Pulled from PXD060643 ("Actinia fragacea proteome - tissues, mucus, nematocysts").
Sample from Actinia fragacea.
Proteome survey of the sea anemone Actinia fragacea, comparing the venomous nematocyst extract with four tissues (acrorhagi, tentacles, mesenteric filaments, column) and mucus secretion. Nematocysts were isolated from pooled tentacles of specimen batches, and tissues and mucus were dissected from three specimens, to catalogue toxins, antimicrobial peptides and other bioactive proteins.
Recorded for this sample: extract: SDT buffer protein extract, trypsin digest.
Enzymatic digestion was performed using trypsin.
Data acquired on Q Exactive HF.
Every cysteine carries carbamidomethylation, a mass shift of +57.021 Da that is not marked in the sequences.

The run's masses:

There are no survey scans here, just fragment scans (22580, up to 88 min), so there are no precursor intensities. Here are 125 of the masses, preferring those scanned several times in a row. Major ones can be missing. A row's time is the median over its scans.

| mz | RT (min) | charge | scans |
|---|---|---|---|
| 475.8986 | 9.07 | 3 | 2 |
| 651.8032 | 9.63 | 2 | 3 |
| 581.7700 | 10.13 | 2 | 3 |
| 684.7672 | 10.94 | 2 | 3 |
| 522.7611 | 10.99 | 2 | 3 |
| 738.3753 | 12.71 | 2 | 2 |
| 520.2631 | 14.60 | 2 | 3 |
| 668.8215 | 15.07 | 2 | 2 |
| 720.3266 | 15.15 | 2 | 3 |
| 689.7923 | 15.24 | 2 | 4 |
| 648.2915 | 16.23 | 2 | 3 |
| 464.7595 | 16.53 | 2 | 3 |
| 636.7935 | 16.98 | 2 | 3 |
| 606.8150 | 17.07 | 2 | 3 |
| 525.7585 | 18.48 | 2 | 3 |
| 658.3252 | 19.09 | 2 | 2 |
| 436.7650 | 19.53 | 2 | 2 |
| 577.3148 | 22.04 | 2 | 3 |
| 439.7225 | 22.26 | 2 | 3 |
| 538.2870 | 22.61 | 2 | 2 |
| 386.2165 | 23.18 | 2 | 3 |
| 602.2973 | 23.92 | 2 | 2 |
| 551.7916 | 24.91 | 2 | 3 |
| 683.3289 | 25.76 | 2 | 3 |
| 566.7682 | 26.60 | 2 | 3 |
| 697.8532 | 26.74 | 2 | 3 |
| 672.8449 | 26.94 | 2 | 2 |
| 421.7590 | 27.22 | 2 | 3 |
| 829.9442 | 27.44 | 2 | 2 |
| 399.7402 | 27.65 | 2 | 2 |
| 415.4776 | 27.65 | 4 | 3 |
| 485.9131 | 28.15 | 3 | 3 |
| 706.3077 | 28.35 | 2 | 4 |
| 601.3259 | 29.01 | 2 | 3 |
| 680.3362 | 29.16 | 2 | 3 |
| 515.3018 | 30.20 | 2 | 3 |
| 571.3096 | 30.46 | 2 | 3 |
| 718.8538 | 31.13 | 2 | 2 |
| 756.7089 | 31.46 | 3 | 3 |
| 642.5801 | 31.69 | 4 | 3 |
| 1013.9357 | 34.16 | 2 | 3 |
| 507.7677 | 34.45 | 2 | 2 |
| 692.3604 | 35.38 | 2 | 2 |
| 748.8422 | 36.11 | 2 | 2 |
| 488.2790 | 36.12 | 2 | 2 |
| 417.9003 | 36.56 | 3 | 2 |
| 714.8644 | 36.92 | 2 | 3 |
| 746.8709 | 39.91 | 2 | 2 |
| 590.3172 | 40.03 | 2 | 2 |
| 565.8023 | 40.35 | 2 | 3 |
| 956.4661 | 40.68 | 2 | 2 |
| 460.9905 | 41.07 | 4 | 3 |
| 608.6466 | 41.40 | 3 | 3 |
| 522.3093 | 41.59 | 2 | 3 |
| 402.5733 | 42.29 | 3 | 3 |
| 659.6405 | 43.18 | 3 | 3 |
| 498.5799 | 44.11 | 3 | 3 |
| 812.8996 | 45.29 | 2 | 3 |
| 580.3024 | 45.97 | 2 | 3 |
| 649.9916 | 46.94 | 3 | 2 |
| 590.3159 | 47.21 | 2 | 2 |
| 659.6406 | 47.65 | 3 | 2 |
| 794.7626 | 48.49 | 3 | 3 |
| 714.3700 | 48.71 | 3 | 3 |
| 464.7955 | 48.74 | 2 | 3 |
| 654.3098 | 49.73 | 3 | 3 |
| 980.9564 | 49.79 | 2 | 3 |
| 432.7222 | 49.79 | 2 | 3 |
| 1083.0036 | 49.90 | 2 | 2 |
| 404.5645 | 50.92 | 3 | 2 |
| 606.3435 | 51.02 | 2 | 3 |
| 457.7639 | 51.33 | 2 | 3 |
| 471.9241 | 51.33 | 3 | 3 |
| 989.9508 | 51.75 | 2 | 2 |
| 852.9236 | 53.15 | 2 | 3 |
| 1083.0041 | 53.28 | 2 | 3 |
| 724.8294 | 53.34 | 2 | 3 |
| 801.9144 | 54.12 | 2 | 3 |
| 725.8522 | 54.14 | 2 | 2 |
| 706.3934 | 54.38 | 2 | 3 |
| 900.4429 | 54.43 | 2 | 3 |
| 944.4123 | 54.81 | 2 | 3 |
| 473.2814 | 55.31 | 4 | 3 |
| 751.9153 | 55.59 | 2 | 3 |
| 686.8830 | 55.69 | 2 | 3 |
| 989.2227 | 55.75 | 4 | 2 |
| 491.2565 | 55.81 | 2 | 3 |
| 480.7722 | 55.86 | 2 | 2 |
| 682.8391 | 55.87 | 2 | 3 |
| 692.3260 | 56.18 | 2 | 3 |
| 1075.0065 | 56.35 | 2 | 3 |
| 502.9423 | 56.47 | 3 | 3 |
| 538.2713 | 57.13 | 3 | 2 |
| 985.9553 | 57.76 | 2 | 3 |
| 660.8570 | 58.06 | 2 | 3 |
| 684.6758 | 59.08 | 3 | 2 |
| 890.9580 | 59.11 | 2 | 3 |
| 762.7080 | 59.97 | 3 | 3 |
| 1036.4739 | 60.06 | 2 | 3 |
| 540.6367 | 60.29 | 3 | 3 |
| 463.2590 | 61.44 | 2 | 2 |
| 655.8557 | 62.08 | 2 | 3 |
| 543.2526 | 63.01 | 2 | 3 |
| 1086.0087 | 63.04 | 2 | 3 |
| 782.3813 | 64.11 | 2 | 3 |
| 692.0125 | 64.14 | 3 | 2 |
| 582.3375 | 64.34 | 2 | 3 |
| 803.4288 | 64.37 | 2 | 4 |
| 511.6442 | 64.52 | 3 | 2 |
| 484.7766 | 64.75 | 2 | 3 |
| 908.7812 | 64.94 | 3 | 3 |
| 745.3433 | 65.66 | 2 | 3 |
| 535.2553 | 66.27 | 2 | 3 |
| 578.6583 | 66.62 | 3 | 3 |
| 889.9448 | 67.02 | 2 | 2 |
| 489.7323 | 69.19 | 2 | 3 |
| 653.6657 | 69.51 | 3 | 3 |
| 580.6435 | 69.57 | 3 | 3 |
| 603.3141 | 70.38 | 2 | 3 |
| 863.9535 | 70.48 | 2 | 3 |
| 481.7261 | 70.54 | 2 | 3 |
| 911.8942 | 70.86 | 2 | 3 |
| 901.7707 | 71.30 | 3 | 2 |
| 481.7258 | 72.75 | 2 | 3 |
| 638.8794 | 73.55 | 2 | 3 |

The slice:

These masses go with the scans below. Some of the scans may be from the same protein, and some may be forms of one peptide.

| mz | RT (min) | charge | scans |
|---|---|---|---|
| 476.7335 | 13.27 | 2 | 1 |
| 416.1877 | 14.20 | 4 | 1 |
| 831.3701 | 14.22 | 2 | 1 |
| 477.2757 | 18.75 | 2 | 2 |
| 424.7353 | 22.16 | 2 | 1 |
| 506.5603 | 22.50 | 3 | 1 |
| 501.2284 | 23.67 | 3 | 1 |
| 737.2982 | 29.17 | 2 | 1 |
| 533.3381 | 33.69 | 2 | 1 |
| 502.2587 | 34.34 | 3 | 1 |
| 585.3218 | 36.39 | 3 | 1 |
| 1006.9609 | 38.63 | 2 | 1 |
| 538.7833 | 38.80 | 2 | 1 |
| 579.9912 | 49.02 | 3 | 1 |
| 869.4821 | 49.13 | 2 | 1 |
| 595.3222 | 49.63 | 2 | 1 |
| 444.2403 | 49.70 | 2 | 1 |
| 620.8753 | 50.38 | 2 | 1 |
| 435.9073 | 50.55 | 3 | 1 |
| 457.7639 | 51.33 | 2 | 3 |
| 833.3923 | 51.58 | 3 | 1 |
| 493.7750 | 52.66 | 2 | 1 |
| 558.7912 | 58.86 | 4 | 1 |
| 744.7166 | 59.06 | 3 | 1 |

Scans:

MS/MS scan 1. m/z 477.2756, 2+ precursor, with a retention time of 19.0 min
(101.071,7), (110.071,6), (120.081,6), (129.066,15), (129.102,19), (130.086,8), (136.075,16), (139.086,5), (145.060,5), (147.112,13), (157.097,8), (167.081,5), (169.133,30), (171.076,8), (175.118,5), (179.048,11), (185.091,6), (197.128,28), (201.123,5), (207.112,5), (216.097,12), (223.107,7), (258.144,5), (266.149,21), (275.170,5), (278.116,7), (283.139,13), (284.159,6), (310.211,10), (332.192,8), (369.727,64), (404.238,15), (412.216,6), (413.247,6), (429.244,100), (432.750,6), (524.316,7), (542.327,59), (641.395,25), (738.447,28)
Shortlist:
1. AGSPVLPGQK [0.99]
Source protein: Amine oxidase (LOC116296883, A0A6P8HWT9, Actinia tenebrosa)
Peak assignments: a2+ = 101.071; b2+ = 129.066; y1-H2O+ = 129.102; y1-NH3+ = 130.086; internal-GS = 145.060; y1+ = 147.112; internal-SP-CO = 157.097; internal-SP-H2O = 167.081; internal-PV-CO = 169.133; internal-SP = 185.091; internal-PV = 197.128; b3+ = 216.097; y2-NH3+ = 258.144; internal-SPV-H2O = 266.149; y2+ = 275.170; internal-PGQ = 283.139; internal-SPV = 284.159; internal-PVL = 310.211; y3+ = 332.192; y7++ = 369.727; y8-H2O++ = 404.238; b5+ = 412.216; y8++ = 413.247; y4+ = 429.244; y9-H2O++ = 432.750; y5+ = 542.327; y6+ = 641.395; y7+ = 738.447

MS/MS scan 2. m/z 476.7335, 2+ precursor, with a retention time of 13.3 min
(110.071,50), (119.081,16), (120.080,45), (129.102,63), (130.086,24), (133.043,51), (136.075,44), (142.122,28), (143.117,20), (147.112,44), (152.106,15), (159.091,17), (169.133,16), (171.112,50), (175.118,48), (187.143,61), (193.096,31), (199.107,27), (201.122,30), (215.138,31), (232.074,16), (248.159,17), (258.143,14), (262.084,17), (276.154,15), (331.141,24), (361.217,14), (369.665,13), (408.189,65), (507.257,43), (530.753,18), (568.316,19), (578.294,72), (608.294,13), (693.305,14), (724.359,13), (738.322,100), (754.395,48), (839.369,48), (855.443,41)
Shortlist:
1. LTCAVCTK [0.99]
Source protein: Uncharacterized protein LOC116304597 (LOC116304597, A0A6P8IVU5, Actinia tenebrosa)
Peak assignments: y1-H2O+ = 129.102; y1-NH3+ = 130.086; C(cam) immonium = 133.043; y1+ = 147.112; a2+ = 187.143; b2+ = 215.138; y2+ = 248.159; internal-CAV = 331.141; y6++ = 369.665; y3+ = 408.189; y4+ = 507.257; y5+ = 578.294; y6+ = 738.322; y7+ = 839.369

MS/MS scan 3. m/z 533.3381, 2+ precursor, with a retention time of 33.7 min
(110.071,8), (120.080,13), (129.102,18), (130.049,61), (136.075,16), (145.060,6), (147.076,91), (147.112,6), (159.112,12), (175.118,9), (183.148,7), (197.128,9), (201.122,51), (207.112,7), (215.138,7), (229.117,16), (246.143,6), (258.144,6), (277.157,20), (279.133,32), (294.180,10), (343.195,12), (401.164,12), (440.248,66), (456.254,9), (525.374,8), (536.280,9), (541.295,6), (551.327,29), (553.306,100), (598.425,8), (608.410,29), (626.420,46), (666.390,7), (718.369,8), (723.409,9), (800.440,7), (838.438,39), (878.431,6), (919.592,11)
Shortlist:
1. KIIVATPPVQ [0.99]
Source protein: Amine oxidase (LOC116296883, A0A6P8HWT9, Actinia tenebrosa)
Peak assignments: y1-NH3+ = 130.049; y1+ = 147.076; internal-PV = 197.128; y2-NH3+ = 229.117; y2+ = 246.143; internal-PPV = 294.180; y3+ = 343.195; y4+ = 440.248; b5+ = 525.374; y5+ = 541.295; a6+ = 598.425; b6-H2O+ = 608.410; b6+ = 626.420; b9+ = 919.592

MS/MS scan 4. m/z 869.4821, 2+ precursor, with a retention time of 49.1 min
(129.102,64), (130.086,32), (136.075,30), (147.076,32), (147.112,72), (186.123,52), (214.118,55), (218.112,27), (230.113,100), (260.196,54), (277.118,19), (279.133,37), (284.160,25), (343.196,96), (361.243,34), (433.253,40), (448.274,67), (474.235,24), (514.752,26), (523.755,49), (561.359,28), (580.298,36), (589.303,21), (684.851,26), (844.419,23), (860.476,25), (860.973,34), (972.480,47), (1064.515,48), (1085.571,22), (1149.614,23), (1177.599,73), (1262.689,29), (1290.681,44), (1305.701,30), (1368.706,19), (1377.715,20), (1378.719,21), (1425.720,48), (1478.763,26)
Shortlist:
1. YIRPTGGMSTIISTLK [0.90]
Source protein: Amine oxidase (LOC116296883, A0A6P8HWT9, Actinia tenebrosa)
Peak assignments: y1-H2O+ = 129.102; y1-NH3+ = 130.086; Y immonium = 136.075; y1+ = 147.112; y2+ = 260.196; y3+ = 361.243; b3+ = 433.253; y4+ = 448.274; b10-H2O++ = 523.755; y5+ = 561.359; b11-H2O++ = 580.298; b11++ = 589.303; precursor-H2O++ = 860.476; precursor-NH3++ = 860.973; b10+ = 1064.515; b11+ = 1177.599; a12+ = 1262.689; b12+ = 1290.681; y13+ = 1305.701; b13+ = 1377.715; b13+ isotope = 1378.719; b14+ = 1478.763

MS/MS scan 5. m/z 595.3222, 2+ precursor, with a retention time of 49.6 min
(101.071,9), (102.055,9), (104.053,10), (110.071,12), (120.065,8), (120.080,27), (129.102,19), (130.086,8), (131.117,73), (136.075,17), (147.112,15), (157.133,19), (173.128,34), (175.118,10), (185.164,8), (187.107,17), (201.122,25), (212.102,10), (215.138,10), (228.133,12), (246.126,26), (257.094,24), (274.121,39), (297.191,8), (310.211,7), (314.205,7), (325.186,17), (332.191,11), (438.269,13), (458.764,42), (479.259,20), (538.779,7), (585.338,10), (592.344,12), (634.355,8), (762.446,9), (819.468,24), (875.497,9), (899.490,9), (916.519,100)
Shortlist:
1. LCPGGLLFNAK [0.99]
Source protein: Amine oxidase (LOC116296883, A0A6P8HWT9, Actinia tenebrosa)
Peak assignments: F immonium = 120.080; y1-H2O+ = 129.102; y1-NH3+ = 130.086; y1+ = 147.112; y2-NH3+ = 201.122; internal-PGG = 212.102; internal-GGL = 228.133; a2+ = 246.126; b2+ = 274.121; internal-PGGL = 325.186; y3+ = 332.191; internal-PGGLL = 438.269; y9++ = 458.764; y4+ = 479.259; y10++ = 538.779; internal-PGGLLF = 585.338; y5+ = 592.344; y7+ = 762.446; y8+ = 819.468; y9-NH3+ = 899.490; y9+ = 916.519

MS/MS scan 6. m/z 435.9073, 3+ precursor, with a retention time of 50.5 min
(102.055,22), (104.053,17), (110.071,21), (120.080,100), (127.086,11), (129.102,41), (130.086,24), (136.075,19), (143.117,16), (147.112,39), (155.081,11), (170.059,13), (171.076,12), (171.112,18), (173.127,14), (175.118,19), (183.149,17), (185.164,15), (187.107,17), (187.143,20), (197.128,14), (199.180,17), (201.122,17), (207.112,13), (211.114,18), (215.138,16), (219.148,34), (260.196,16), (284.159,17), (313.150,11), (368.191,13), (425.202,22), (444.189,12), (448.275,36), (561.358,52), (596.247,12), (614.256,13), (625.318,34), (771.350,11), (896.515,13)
Relative to scan 4, the neutral mass is about 432.25 Da lighter. Recurring here: scan 4's y1+, y2+, y4+ and y5+.
Shortlist:
1. PTGGMSTIISTLK [0.99]
Source protein: Amine oxidase (LOC116296883, A0A6P8HWT9, Actinia tenebrosa)
Peak assignments: M immonium = 104.053; y1-H2O+ = 129.102; y1-NH3+ = 130.086; y1+ = 147.112; a2+ = 171.112; y2+ = 260.196; b4+ = 313.150; b5+ = 444.189; y4+ = 448.275; y5+ = 561.358; b7-H2O+ = 614.256

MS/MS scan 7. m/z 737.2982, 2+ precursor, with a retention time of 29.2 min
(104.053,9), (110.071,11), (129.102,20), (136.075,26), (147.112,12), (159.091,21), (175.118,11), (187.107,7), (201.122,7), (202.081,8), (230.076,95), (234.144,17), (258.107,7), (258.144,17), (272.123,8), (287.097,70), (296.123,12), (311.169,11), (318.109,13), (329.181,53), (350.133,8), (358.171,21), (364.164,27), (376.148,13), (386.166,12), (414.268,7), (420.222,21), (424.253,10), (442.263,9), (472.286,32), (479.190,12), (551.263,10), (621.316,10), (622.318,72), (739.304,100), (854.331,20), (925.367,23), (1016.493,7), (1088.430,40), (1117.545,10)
Shortlist:
1. NDGVYADPYDGCK [0.99]
Source protein: Amine oxidase (LOC116296883, A0A6P8HWT9, Actinia tenebrosa)
Peak assignments: y1-H2O+ = 129.102; Y immonium = 136.075; y1+ = 147.112; a2+ = 202.081; b2+ = 230.076; internal-DGV = 272.123; b3+ = 287.097; internal-YAD = 350.133; a4+ = 358.171; y3+ = 364.164; internal-DPY = 376.148; b4+ = 386.166; y4+ = 479.190; y6+ = 739.304; y7+ = 854.331; y8+ = 925.367; y9+ = 1088.430

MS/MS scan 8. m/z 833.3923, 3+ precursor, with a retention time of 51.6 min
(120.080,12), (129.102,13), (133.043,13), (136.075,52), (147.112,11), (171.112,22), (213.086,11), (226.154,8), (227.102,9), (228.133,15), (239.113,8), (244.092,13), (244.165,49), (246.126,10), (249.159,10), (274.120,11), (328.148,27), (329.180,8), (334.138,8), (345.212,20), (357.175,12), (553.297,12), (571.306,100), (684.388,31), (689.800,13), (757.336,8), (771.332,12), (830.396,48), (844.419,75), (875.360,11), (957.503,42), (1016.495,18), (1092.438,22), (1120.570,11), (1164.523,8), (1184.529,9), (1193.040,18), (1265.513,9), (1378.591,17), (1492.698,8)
Shortlist:
1. IGGEYYSHKGGGAN[Deamidated]YVCLPETPK [0.75]
2. anything else [0.25]
Source protein: a variant or close relative of Uncharacterized protein LOC116304597 (LOC116304597, A0A6P8IVU5, Actinia tenebrosa), if the peptide is right
Peak assignments: y1-H2O+ = 129.102; C(cam) immonium = 133.043; Y immonium = 136.075; y1+ = 147.112; b2+ = 171.112; y2-H2O+ = 226.154; internal-PE = 227.102; b3+ = 228.133; internal-GGE = 244.092; y2+ = 244.165; internal-CL-CO = 246.126; internal-CL = 274.120; internal-PET = 328.148; a4+ = 329.180; y3+ = 345.212; b4+ = 357.175; y5-H2O+ = 553.297; y5+ = 571.306; y6+ = 684.388; y7+ = 844.419; y21++ = 1164.523; y22-NH3++ = 1184.529; y22++ = 1193.040

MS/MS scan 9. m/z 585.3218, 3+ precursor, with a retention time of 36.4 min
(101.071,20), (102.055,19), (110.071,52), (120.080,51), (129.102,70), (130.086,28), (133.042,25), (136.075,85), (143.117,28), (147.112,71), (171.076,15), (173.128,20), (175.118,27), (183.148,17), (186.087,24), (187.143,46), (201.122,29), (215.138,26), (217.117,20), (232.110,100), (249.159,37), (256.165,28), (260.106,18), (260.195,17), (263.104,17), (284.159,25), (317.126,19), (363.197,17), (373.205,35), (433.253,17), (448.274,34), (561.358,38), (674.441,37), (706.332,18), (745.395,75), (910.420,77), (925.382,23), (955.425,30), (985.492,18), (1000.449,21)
Against scan 4, this peptide measures about 15.99 Da heavier. The peaks in common include scan 4's b3+, y1+, y2+, y4+ and y5+.
Shortlist:
1. YIRPTGGM[Oxidation]STIISTLK [0.90]
Source protein: Amine oxidase (LOC116296883, A0A6P8HWT9, Actinia tenebrosa)
Peak assignments: y1-H2O+ = 129.102; y1-NH3+ = 130.086; Y immonium = 136.075; y1+ = 147.112; a2+ = 249.159; y2+ = 260.195; b7++ = 373.205; b3+ = 433.253; y4+ = 448.274; y5+ = 561.358; y6+ = 674.441; b7+ = 745.395

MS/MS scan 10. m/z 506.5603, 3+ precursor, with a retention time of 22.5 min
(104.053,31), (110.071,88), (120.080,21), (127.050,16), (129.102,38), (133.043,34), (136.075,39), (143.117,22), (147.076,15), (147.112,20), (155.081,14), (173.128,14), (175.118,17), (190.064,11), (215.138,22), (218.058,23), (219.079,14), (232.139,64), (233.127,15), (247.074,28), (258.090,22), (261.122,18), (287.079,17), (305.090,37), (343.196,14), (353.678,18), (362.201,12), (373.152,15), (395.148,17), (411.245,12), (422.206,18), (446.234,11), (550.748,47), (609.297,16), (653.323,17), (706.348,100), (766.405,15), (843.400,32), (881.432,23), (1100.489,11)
Shortlist:
1. CGSLPCHPYVDGR [0.99]
Source protein: Uncharacterized protein LOC116304597 (LOC116304597, A0A6P8IVU5, Actinia tenebrosa)
Peak assignments: H immonium = 110.071; a1+ = 133.043; Y immonium = 136.075; y1+ = 175.118; a2+ = 190.064; b2+ = 218.058; y2+ = 232.139; internal-PY-CO = 233.127; internal-PC = 258.090; internal-PY = 261.122; b3-H2O+ = 287.079; b3+ = 305.090; y6++ = 353.678; internal-PCH = 395.148; y7++ = 422.206; y4+ = 446.234; y9++ = 550.748; y5+ = 609.297; y6+ = 706.348; y7+ = 843.400; y9+ = 1100.489

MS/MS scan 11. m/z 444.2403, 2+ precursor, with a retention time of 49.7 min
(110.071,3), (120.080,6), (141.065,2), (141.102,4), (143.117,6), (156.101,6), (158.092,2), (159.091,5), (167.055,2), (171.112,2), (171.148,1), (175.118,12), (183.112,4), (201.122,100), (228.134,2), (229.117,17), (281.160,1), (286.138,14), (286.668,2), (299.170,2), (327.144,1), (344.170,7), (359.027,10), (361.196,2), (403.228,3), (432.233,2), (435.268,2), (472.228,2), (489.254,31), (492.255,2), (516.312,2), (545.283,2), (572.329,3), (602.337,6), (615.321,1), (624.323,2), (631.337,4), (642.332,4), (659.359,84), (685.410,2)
Shortlist:
1. DIGLGAWR [0.99]
Source protein: Amine oxidase (LOC116296883, A0A6P8HWT9, Actinia tenebrosa)
Peak assignments: internal-IG-CO = 143.117; y1-NH3+ = 158.092; W immonium = 159.091; internal-IG = 171.112; y1+ = 175.118; a2+ = 201.122; internal-GLG = 228.134; b2+ = 229.117; b3+ = 286.138; internal-GLGA = 299.170; y2-NH3+ = 344.170; y2+ = 361.196; y3+ = 432.233; y4-NH3+ = 472.228; y4+ = 489.254; y5+ = 602.337; y6-NH3+ = 642.332; y6+ = 659.359

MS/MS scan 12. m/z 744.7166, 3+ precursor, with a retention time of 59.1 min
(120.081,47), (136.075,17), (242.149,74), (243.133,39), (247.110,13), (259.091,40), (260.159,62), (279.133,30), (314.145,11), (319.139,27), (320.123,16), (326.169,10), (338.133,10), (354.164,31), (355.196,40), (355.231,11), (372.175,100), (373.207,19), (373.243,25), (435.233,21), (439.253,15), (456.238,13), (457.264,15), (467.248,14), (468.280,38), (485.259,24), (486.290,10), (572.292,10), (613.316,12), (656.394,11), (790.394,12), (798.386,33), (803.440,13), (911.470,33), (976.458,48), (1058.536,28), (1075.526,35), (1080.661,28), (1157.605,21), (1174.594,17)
Shortlist:
1. RPFPGENIFVVGEAFHPYR [0.90]
Source protein: Amine oxidase (LOC116296883, A0A6P8HWT9, Actinia tenebrosa)
Peak assignments: F immonium = 120.081; Y immonium = 136.075; y3+ = 435.233; b8++ = 456.238; y4+ = 572.292; y6+ = 790.394; b7+ = 798.386; b8+ = 911.470; y8+ = 976.458; b9+ = 1058.536; y9+ = 1075.526; b10+ = 1157.605; y10+ = 1174.594

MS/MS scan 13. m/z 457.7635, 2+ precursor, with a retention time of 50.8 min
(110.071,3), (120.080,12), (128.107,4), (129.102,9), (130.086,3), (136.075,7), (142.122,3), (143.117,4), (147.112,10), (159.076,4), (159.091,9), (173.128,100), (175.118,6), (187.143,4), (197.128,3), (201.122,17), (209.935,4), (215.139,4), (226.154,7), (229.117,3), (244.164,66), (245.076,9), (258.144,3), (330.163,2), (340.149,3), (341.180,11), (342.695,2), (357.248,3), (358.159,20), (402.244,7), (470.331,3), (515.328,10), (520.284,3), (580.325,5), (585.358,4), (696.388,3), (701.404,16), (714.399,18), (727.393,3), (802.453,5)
Shortlist:
1. SIEDLIPK [0.99]
Source protein: Creatine kinase B-type-like (LOC116301274, A0A6P8IH34, Actinia tenebrosa)
Peak assignments: y1-H2O+ = 129.102; y1-NH3+ = 130.086; y1+ = 147.112; a2+ = 173.128; b2+ = 201.122; y2-H2O+ = 226.154; internal-DL = 229.117; y2+ = 244.164; internal-ED = 245.076; b3+ = 330.163; internal-IED-H2O = 340.149; y3+ = 357.248; internal-IED = 358.159; y4+ = 470.331; y5+ = 585.358; y6-H2O+ = 696.388; y6+ = 714.399

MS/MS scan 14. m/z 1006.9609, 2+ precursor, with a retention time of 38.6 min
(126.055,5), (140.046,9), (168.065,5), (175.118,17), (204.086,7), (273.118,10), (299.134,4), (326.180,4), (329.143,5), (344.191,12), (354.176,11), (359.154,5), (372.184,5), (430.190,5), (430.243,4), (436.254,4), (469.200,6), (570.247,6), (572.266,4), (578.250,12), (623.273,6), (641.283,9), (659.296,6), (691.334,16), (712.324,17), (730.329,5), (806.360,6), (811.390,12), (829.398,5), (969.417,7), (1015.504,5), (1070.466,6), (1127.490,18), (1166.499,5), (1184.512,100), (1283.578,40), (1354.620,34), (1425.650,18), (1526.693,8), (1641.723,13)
Shortlist:
1. GTGGVDTAAVGGTYDISNSDR [0.99]
Source protein: Creatine kinase B-type-like (LOC116301274, A0A6P8IH34, Actinia tenebrosa)
Peak assignments: y1+ = 175.118; b4+ = 273.118; internal-GGVD = 329.143; a5+ = 344.191; b5-H2O+ = 354.176; internal-DTAA = 359.154; b5+ = 372.184; internal-DISN = 430.190; b6-H2O+ = 469.200; b7-H2O+ = 570.247; y5+ = 578.250; b8-H2O+ = 641.283; b8+ = 659.296; y6+ = 691.334; b9-H2O+ = 712.324; b9+ = 730.329; y7+ = 806.360; b10-H2O+ = 811.390; b10+ = 829.398; y8+ = 969.417; y9+ = 1070.466; y10+ = 1127.490; y11-H2O+ = 1166.499; y11+ = 1184.512; y12+ = 1283.578; y13+ = 1354.620; y14+ = 1425.650; y15+ = 1526.693; y16+ = 1641.723

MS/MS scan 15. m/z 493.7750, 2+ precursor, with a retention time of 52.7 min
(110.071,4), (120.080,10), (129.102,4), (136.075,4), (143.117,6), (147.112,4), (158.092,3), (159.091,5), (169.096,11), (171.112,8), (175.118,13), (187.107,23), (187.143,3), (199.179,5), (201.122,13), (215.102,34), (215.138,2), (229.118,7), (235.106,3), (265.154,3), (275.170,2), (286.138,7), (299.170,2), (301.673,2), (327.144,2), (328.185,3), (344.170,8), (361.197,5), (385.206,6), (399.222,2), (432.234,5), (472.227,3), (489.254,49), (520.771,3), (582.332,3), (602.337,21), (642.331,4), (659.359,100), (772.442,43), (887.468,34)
Relative to scan 11, the neutral mass is about 99.07 Da heavier. The peaks in common include that scan's y1+, y2+, y3+, y4+, y5+ and y6+. Moved by the same mass: scan 11's b2+ to 328.185 (b3+ here), b3+ to 385.206 (b4+ here).
Shortlist:
1. VDIGLGAWR [0.99]
Source protein: Amine oxidase (LOC116296883, A0A6P8HWT9, Actinia tenebrosa)
Peak assignments: internal-IG-CO = 143.117; y1-NH3+ = 158.092; W immonium = 159.091; internal-IG = 171.112; y1+ = 175.118; a2+ = 187.107; internal-DI-CO = 201.122; b2+ = 215.102; internal-DI = 229.118; internal-DIG = 286.138; internal-GLGA = 299.170; y5++ = 301.673; b3+ = 328.185; y2-NH3+ = 344.170; y2+ = 361.197; b4+ = 385.206; internal-DIGL = 399.222; y3+ = 432.234; y4-NH3+ = 472.227; y4+ = 489.254; y5+ = 602.337; y6-NH3+ = 642.331; y6+ = 659.359; y7+ = 772.442; y8+ = 887.468

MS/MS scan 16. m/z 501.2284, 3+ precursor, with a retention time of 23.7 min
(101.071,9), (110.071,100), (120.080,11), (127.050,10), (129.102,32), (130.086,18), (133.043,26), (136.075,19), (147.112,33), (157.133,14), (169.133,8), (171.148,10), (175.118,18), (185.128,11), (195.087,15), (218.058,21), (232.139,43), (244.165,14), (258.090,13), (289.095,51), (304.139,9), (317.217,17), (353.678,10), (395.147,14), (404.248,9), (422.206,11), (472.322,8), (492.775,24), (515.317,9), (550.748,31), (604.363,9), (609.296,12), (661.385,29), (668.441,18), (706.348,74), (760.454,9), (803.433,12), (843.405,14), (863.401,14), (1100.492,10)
Shortlist:
1. CGALPCHPYVDGR [0.99]
Source protein: a variant or close relative of Uncharacterized protein LOC116304597 (LOC116304597, A0A6P8IVU5, Actinia tenebrosa)
Peak assignments: H immonium = 110.071; a1+ = 133.043; Y immonium = 136.075; internal-AL-CO = 157.133; y1+ = 175.118; internal-AL = 185.128; b2+ = 218.058; y2+ = 232.139; internal-PC = 258.090; b3+ = 289.095; y6++ = 353.678; internal-PCH = 395.147; y7++ = 422.206; y9++ = 550.748; y5+ = 609.296; y6+ = 706.348; y7+ = 843.405; y9+ = 1100.492

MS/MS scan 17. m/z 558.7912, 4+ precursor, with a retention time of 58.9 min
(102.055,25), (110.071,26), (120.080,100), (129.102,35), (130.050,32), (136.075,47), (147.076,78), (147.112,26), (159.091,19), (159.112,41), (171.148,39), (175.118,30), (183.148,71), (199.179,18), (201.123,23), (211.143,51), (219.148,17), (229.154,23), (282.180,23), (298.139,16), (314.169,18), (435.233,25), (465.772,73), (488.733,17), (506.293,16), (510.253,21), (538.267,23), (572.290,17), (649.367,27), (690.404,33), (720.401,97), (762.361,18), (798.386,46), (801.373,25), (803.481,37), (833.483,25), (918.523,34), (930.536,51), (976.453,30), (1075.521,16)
Same neutral mass as scan 12, in a different charge state and at about the same time. Shared peaks include scan 12's b7+, y3+, y4+, y8+ and y9+.
Shortlist:
1. RPFPGENIFVVGEAFHPYR [0.90]
Source protein: Amine oxidase (LOC116296883, A0A6P8HWT9, Actinia tenebrosa)
Peak assignments: E immonium = 102.055; H immonium = 110.071; F immonium = 120.080; Y immonium = 136.075; y1+ = 175.118; y3+ = 435.233; y8++ = 488.733; y9++ = 538.267; y4+ = 572.290; b7+ = 798.386; y8+ = 976.453; y9+ = 1075.521

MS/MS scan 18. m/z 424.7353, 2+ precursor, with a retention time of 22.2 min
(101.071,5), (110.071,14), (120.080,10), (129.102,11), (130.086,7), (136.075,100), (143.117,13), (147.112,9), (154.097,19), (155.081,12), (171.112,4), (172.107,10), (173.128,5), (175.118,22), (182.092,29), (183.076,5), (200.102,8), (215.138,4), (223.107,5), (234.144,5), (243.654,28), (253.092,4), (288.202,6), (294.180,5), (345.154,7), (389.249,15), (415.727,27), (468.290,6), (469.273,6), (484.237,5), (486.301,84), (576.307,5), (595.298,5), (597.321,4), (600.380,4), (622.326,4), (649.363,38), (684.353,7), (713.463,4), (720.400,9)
Shortlist:
1. QAYPTLR [0.99]
Source protein: Amine oxidase (LOC116296883, A0A6P8HWT9, Actinia tenebrosa)
Peak assignments: a1+ = 101.071; Y immonium = 136.075; a2+ = 172.107; y1+ = 175.118; b2-H2O+ = 182.092; b2-NH3+ = 183.076; b2+ = 200.102; internal-TL = 215.138; y4++ = 243.654; y2+ = 288.202; b3-H2O+ = 345.154; y3+ = 389.249; precursor-H2O++ = 415.727; y4-H2O+ = 468.290; y4-NH3+ = 469.273; y4+ = 486.301; y5+ = 649.363; y6+ = 720.400

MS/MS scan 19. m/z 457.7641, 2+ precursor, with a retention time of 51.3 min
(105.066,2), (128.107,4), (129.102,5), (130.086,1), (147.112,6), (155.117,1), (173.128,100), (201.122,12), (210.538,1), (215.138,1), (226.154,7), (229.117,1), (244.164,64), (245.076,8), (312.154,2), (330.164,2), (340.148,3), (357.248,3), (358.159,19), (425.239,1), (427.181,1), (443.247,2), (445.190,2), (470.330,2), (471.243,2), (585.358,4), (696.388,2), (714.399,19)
Same precursor as scan 13. Shared peaks include that scan's b2+, b3+, y1+, y2+, y3+, y4+, y5+ and y6+.
Shortlist:
1. SIEDLIPK [0.99]
Source protein: Creatine kinase B-type-like (LOC116301274, A0A6P8IH34, Actinia tenebrosa)
Peak assignments: y1-H2O+ = 129.102; y1-NH3+ = 130.086; y1+ = 147.112; a2+ = 173.128; b2+ = 201.122; y2-H2O+ = 226.154; internal-DL = 229.117; y2+ = 244.164; internal-ED = 245.076; b3-H2O+ = 312.154; b3+ = 330.164; internal-IED-H2O = 340.148; y3+ = 357.248; internal-IED = 358.159; b4-H2O+ = 427.181; b4+ = 445.190; y4+ = 470.330; internal-IEDL = 471.243; y5+ = 585.358; y6-H2O+ = 696.388; y6+ = 714.399

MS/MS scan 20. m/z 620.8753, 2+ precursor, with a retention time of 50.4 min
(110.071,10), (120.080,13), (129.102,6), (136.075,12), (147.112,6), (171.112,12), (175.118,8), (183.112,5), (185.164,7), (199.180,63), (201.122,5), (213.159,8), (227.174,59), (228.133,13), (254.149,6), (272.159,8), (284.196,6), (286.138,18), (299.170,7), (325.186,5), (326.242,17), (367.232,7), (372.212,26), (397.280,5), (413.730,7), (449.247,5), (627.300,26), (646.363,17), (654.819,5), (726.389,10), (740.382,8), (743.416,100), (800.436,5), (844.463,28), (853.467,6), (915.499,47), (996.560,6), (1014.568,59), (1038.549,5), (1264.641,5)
Shortlist:
1. IIVATPPVQFR [0.99]
Source protein: Amine oxidase (LOC116296883, A0A6P8HWT9, Actinia tenebrosa)
Peak assignments: F immonium = 120.080; internal-VA = 171.112; y1+ = 175.118; internal-IV-CO = 185.164; a2+ = 199.180; internal-IV = 213.159; b2+ = 227.174; internal-VQ = 228.133; internal-VAT-H2O = 254.149; internal-VAT = 272.159; internal-IVA = 284.196; internal-PVQ = 325.186; b3+ = 326.242; y6++ = 372.212; b4+ = 397.280; y7-H2O++ = 413.730; y8-H2O++ = 449.247; y5+ = 646.363; y6-NH3+ = 726.389; y6+ = 743.416; y7+ = 844.463; y8+ = 915.499; y9-H2O+ = 996.560; y9+ = 1014.568

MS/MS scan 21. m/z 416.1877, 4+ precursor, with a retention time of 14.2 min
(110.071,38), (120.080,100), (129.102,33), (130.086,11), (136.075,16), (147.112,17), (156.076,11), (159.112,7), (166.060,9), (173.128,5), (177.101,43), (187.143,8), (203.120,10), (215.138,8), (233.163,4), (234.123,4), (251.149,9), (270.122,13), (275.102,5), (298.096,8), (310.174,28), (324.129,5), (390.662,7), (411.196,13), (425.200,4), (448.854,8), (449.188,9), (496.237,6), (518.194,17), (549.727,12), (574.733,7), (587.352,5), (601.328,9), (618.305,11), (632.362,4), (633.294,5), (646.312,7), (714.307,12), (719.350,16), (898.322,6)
Shortlist:
1. GFIHCHNYHADYK [0.99]
Source protein: Amine oxidase (LOC116296883, A0A6P8HWT9, Actinia tenebrosa)
Peak assignments: H immonium = 110.071; F immonium = 120.080; y1-H2O+ = 129.102; y1-NH3+ = 130.086; Y immonium = 136.075; y1+ = 147.112; a2+ = 177.101; internal-IH = 251.149; internal-HC = 298.096; y2+ = 310.174; internal-HAD = 324.129; y3+ = 425.200; y10+++ = 448.854; y10+++ isotope = 449.188; y4+ = 496.237; y5+ = 633.294

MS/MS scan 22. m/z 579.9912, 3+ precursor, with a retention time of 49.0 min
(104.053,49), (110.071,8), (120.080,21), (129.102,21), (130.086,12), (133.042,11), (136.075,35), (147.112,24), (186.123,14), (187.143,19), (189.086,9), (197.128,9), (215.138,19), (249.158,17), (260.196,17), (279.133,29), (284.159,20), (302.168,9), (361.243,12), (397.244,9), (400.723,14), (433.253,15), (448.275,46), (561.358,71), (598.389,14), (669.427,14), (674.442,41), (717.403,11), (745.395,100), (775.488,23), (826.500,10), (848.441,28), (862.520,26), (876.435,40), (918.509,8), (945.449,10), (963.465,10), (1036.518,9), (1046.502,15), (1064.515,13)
The same neutral mass as scan 4, at another charge and at about the same time. The peaks in common include that scan's b3+, b10+, y1+, y2+, y3+, y4+ and y5+.
Shortlist:
1. YIRPTGGMSTIISTLK [0.99]
Source protein: Amine oxidase (LOC116296883, A0A6P8HWT9, Actinia tenebrosa)
Peak assignments: M immonium = 104.053; y1-H2O+ = 129.102; y1-NH3+ = 130.086; Y immonium = 136.075; y1+ = 147.112; internal-TI-CO = 187.143; internal-ST = 189.086; internal-TI-H2O = 197.128; internal-TI = 215.138; a2+ = 249.158; y2+ = 260.196; internal-STI-H2O = 284.159; internal-STI = 302.168; y3+ = 361.243; b3+ = 433.253; y4+ = 448.275; y5+ = 561.358; y6+ = 674.442; a7+ = 717.403; b7+ = 745.395; y7+ = 775.488; a8+ = 848.441; y8+ = 862.520; b8+ = 876.435; b9-H2O+ = 945.449; b9+ = 963.465; a10+ = 1036.518; b10-H2O+ = 1046.502; b10+ = 1064.515

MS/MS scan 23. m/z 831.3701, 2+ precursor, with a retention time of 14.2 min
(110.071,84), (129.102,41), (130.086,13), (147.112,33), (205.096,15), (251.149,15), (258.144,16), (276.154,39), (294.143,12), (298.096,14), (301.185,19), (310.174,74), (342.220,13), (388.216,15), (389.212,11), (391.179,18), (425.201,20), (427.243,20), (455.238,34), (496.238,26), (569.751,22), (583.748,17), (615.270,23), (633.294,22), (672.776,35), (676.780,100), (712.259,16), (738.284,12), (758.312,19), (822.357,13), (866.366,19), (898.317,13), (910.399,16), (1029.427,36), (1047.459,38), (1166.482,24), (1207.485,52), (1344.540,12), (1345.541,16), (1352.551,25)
Same neutral mass as scan 21, in a different charge state and at about the same time. The peaks in common include that scan's y1+, y2+, y3+, y4+ and y5+.
Shortlist:
1. GFIHCHNYHADYK [0.99]
Source protein: Amine oxidase (LOC116296883, A0A6P8HWT9, Actinia tenebrosa)
Peak assignments: H immonium = 110.071; y1-H2O+ = 129.102; y1-NH3+ = 130.086; y1+ = 147.112; b2+ = 205.096; internal-IH = 251.149; internal-HC = 298.096; y2+ = 310.174; y3+ = 425.201; a4+ = 427.243; b4+ = 455.238; y4+ = 496.238; b9++ = 583.748; b5+ = 615.270; y5+ = 633.294; y10++ = 672.776; b11++ = 676.780; b12++ = 758.312; precursor-H2O++ = 822.357; b7+ = 866.366; y7+ = 910.399; b8+ = 1029.427; y8+ = 1047.459; b9+ = 1166.482; y9+ = 1207.485; y10+ = 1344.540; y10+ isotope = 1345.541; b11+ = 1352.551

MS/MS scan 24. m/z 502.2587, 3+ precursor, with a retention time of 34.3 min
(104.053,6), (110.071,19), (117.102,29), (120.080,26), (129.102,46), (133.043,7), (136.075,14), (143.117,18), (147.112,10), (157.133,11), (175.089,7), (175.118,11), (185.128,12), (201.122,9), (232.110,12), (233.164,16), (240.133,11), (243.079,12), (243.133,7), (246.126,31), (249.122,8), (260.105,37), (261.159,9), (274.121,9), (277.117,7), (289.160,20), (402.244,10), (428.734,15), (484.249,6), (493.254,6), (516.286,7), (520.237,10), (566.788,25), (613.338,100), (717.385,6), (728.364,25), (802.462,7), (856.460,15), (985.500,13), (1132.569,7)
Shortlist:
1. VCIFEKDPNLGGR [0.99]
Source protein: Amine oxidase (LOC116296883, A0A6P8HWT9, Actinia tenebrosa)
Peak assignments: F immonium = 120.080; C(cam) immonium = 133.043; y1+ = 175.118; a2+ = 232.110; internal-IF-CO = 233.164; internal-CI-CO = 246.126; internal-FE-CO = 249.122; b2+ = 260.105; internal-IF = 261.159; internal-CI = 274.121; internal-FE = 277.117; y3+ = 289.160; y4+ = 402.244; y8++ = 428.734; y9-H2O++ = 484.249; y9++ = 493.254; y5+ = 516.286; internal-FEKD = 520.237; y10++ = 566.788; y6+ = 613.338; y7+ = 728.364; y8+ = 856.460; y9+ = 985.500; y10+ = 1132.569

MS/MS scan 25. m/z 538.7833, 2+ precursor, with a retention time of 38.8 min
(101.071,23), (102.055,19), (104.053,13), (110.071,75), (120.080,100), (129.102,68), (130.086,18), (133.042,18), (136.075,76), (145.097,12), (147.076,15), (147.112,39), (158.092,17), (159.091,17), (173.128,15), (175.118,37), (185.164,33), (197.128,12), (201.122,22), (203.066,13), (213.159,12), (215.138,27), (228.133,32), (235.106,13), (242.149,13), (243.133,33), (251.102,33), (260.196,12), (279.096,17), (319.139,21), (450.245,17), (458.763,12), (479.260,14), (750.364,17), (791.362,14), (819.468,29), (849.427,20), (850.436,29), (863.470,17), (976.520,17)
Compared with scan 5, this peptide measures about 113.08 Da lighter. Recurring here: that scan's y1+, y4+, y8+ and y9++.
Shortlist:
1. CPGGLLFNAK [0.80]
2. anything else [0.20]
Source protein: Amine oxidase (LOC116296883, A0A6P8HWT9, Actinia tenebrosa), if the peptide is right
Peak assignments: F immonium = 120.080; y1-H2O+ = 129.102; y1-NH3+ = 130.086; a1+ = 133.042; y1+ = 147.112; y2-NH3+ = 201.122; internal-GGL = 228.133; y9-NH3++ = 450.245; y9++ = 458.763; y4+ = 479.260; y8+ = 819.468

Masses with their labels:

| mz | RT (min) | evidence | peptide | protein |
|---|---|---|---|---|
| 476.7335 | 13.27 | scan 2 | LTCAVCTK | Uncharacterized protein LOC116304597 (A0A6P8IVU5) |
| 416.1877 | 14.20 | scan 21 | GFIHCHNYHADYK | Amine oxidase (A0A6P8HWT9) |
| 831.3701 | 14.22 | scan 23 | GFIHCHNYHADYK | Amine oxidase (A0A6P8HWT9) |
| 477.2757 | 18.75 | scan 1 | AGSPVLPGQK | Amine oxidase (A0A6P8HWT9) |
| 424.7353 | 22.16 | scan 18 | QAYPTLR | Amine oxidase (A0A6P8HWT9) |
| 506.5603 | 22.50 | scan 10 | CGSLPCHPYVDGR | Uncharacterized protein LOC116304597 (A0A6P8IVU5) |
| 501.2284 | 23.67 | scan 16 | CGALPCHPYVDGR | a variant or close relative of Uncharacterized protein LOC116304597 (A0A6P8IVU5) |
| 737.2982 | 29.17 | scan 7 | NDGVYADPYDGCK | Amine oxidase (A0A6P8HWT9) |
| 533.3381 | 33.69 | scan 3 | KIIVATPPVQ | Amine oxidase (A0A6P8HWT9) |
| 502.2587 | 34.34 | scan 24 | VCIFEKDPNLGGR | Amine oxidase (A0A6P8HWT9) |
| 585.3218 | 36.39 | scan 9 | YIRPTGGM[Oxidation]STIISTLK | Amine oxidase (A0A6P8HWT9) |
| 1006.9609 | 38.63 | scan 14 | GTGGVDTAAVGGTYDISNSDR | Creatine kinase B-type-like (A0A6P8IH34) |
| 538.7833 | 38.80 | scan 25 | CPGGLLFNAK (uncertain) | Amine oxidase (A0A6P8HWT9), if the peptide is right |
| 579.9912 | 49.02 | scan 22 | YIRPTGGMSTIISTLK | Amine oxidase (A0A6P8HWT9) |
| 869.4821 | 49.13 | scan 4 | YIRPTGGMSTIISTLK | Amine oxidase (A0A6P8HWT9) |
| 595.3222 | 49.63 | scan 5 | LCPGGLLFNAK | Amine oxidase (A0A6P8HWT9) |
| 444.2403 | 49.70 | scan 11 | DIGLGAWR | Amine oxidase (A0A6P8HWT9) |
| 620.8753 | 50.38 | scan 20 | IIVATPPVQFR | Amine oxidase (A0A6P8HWT9) |
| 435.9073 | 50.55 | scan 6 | PTGGMSTIISTLK | Amine oxidase (A0A6P8HWT9) |
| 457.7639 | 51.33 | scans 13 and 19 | SIEDLIPK | Creatine kinase B-type-like (A0A6P8IH34) |
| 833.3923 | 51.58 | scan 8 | IGGEYYSHKGGGAN[Deamidated]YVCLPETPK (uncertain) | a variant or close relative of Uncharacterized protein LOC116304597 (A0A6P8IVU5), if the peptide is right |
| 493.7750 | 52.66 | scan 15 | VDIGLGAWR | Amine oxidase (A0A6P8HWT9) |
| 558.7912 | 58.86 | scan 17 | RPFPGENIFVVGEAFHPYR | Amine oxidase (A0A6P8HWT9) |
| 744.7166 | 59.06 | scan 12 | RPFPGENIFVVGEAFHPYR | Amine oxidase (A0A6P8HWT9) |

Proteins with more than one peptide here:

- Scans 1, 3, 4, 5, 6, 7, 9, 11, 12, 15, 17, 18, 20, 21, 22, 23 and 24: 13 peptides of Amine oxidase (LOC116296883, A0A6P8HWT9, Actinia tenebrosa). These scans cover residues 34-70, 116-128, 140-148, 193-199, 280-295, 334-345, 387-396 and 496-514 of its 564 residues. Scan 25 may belong here too.
- Scans 2, 10 and 16: 3 peptides of Uncharacterized protein LOC116304597 (LOC116304597, A0A6P8IVU5, Actinia tenebrosa) or of its close relatives. Scan 8 may belong here too.
- Scans 13, 14 and 19: 2 peptides of Creatine kinase B-type-like (LOC116301274, A0A6P8IH34, Actinia tenebrosa). These scans cover residues 353-373 and 404-411 of its 411 residues.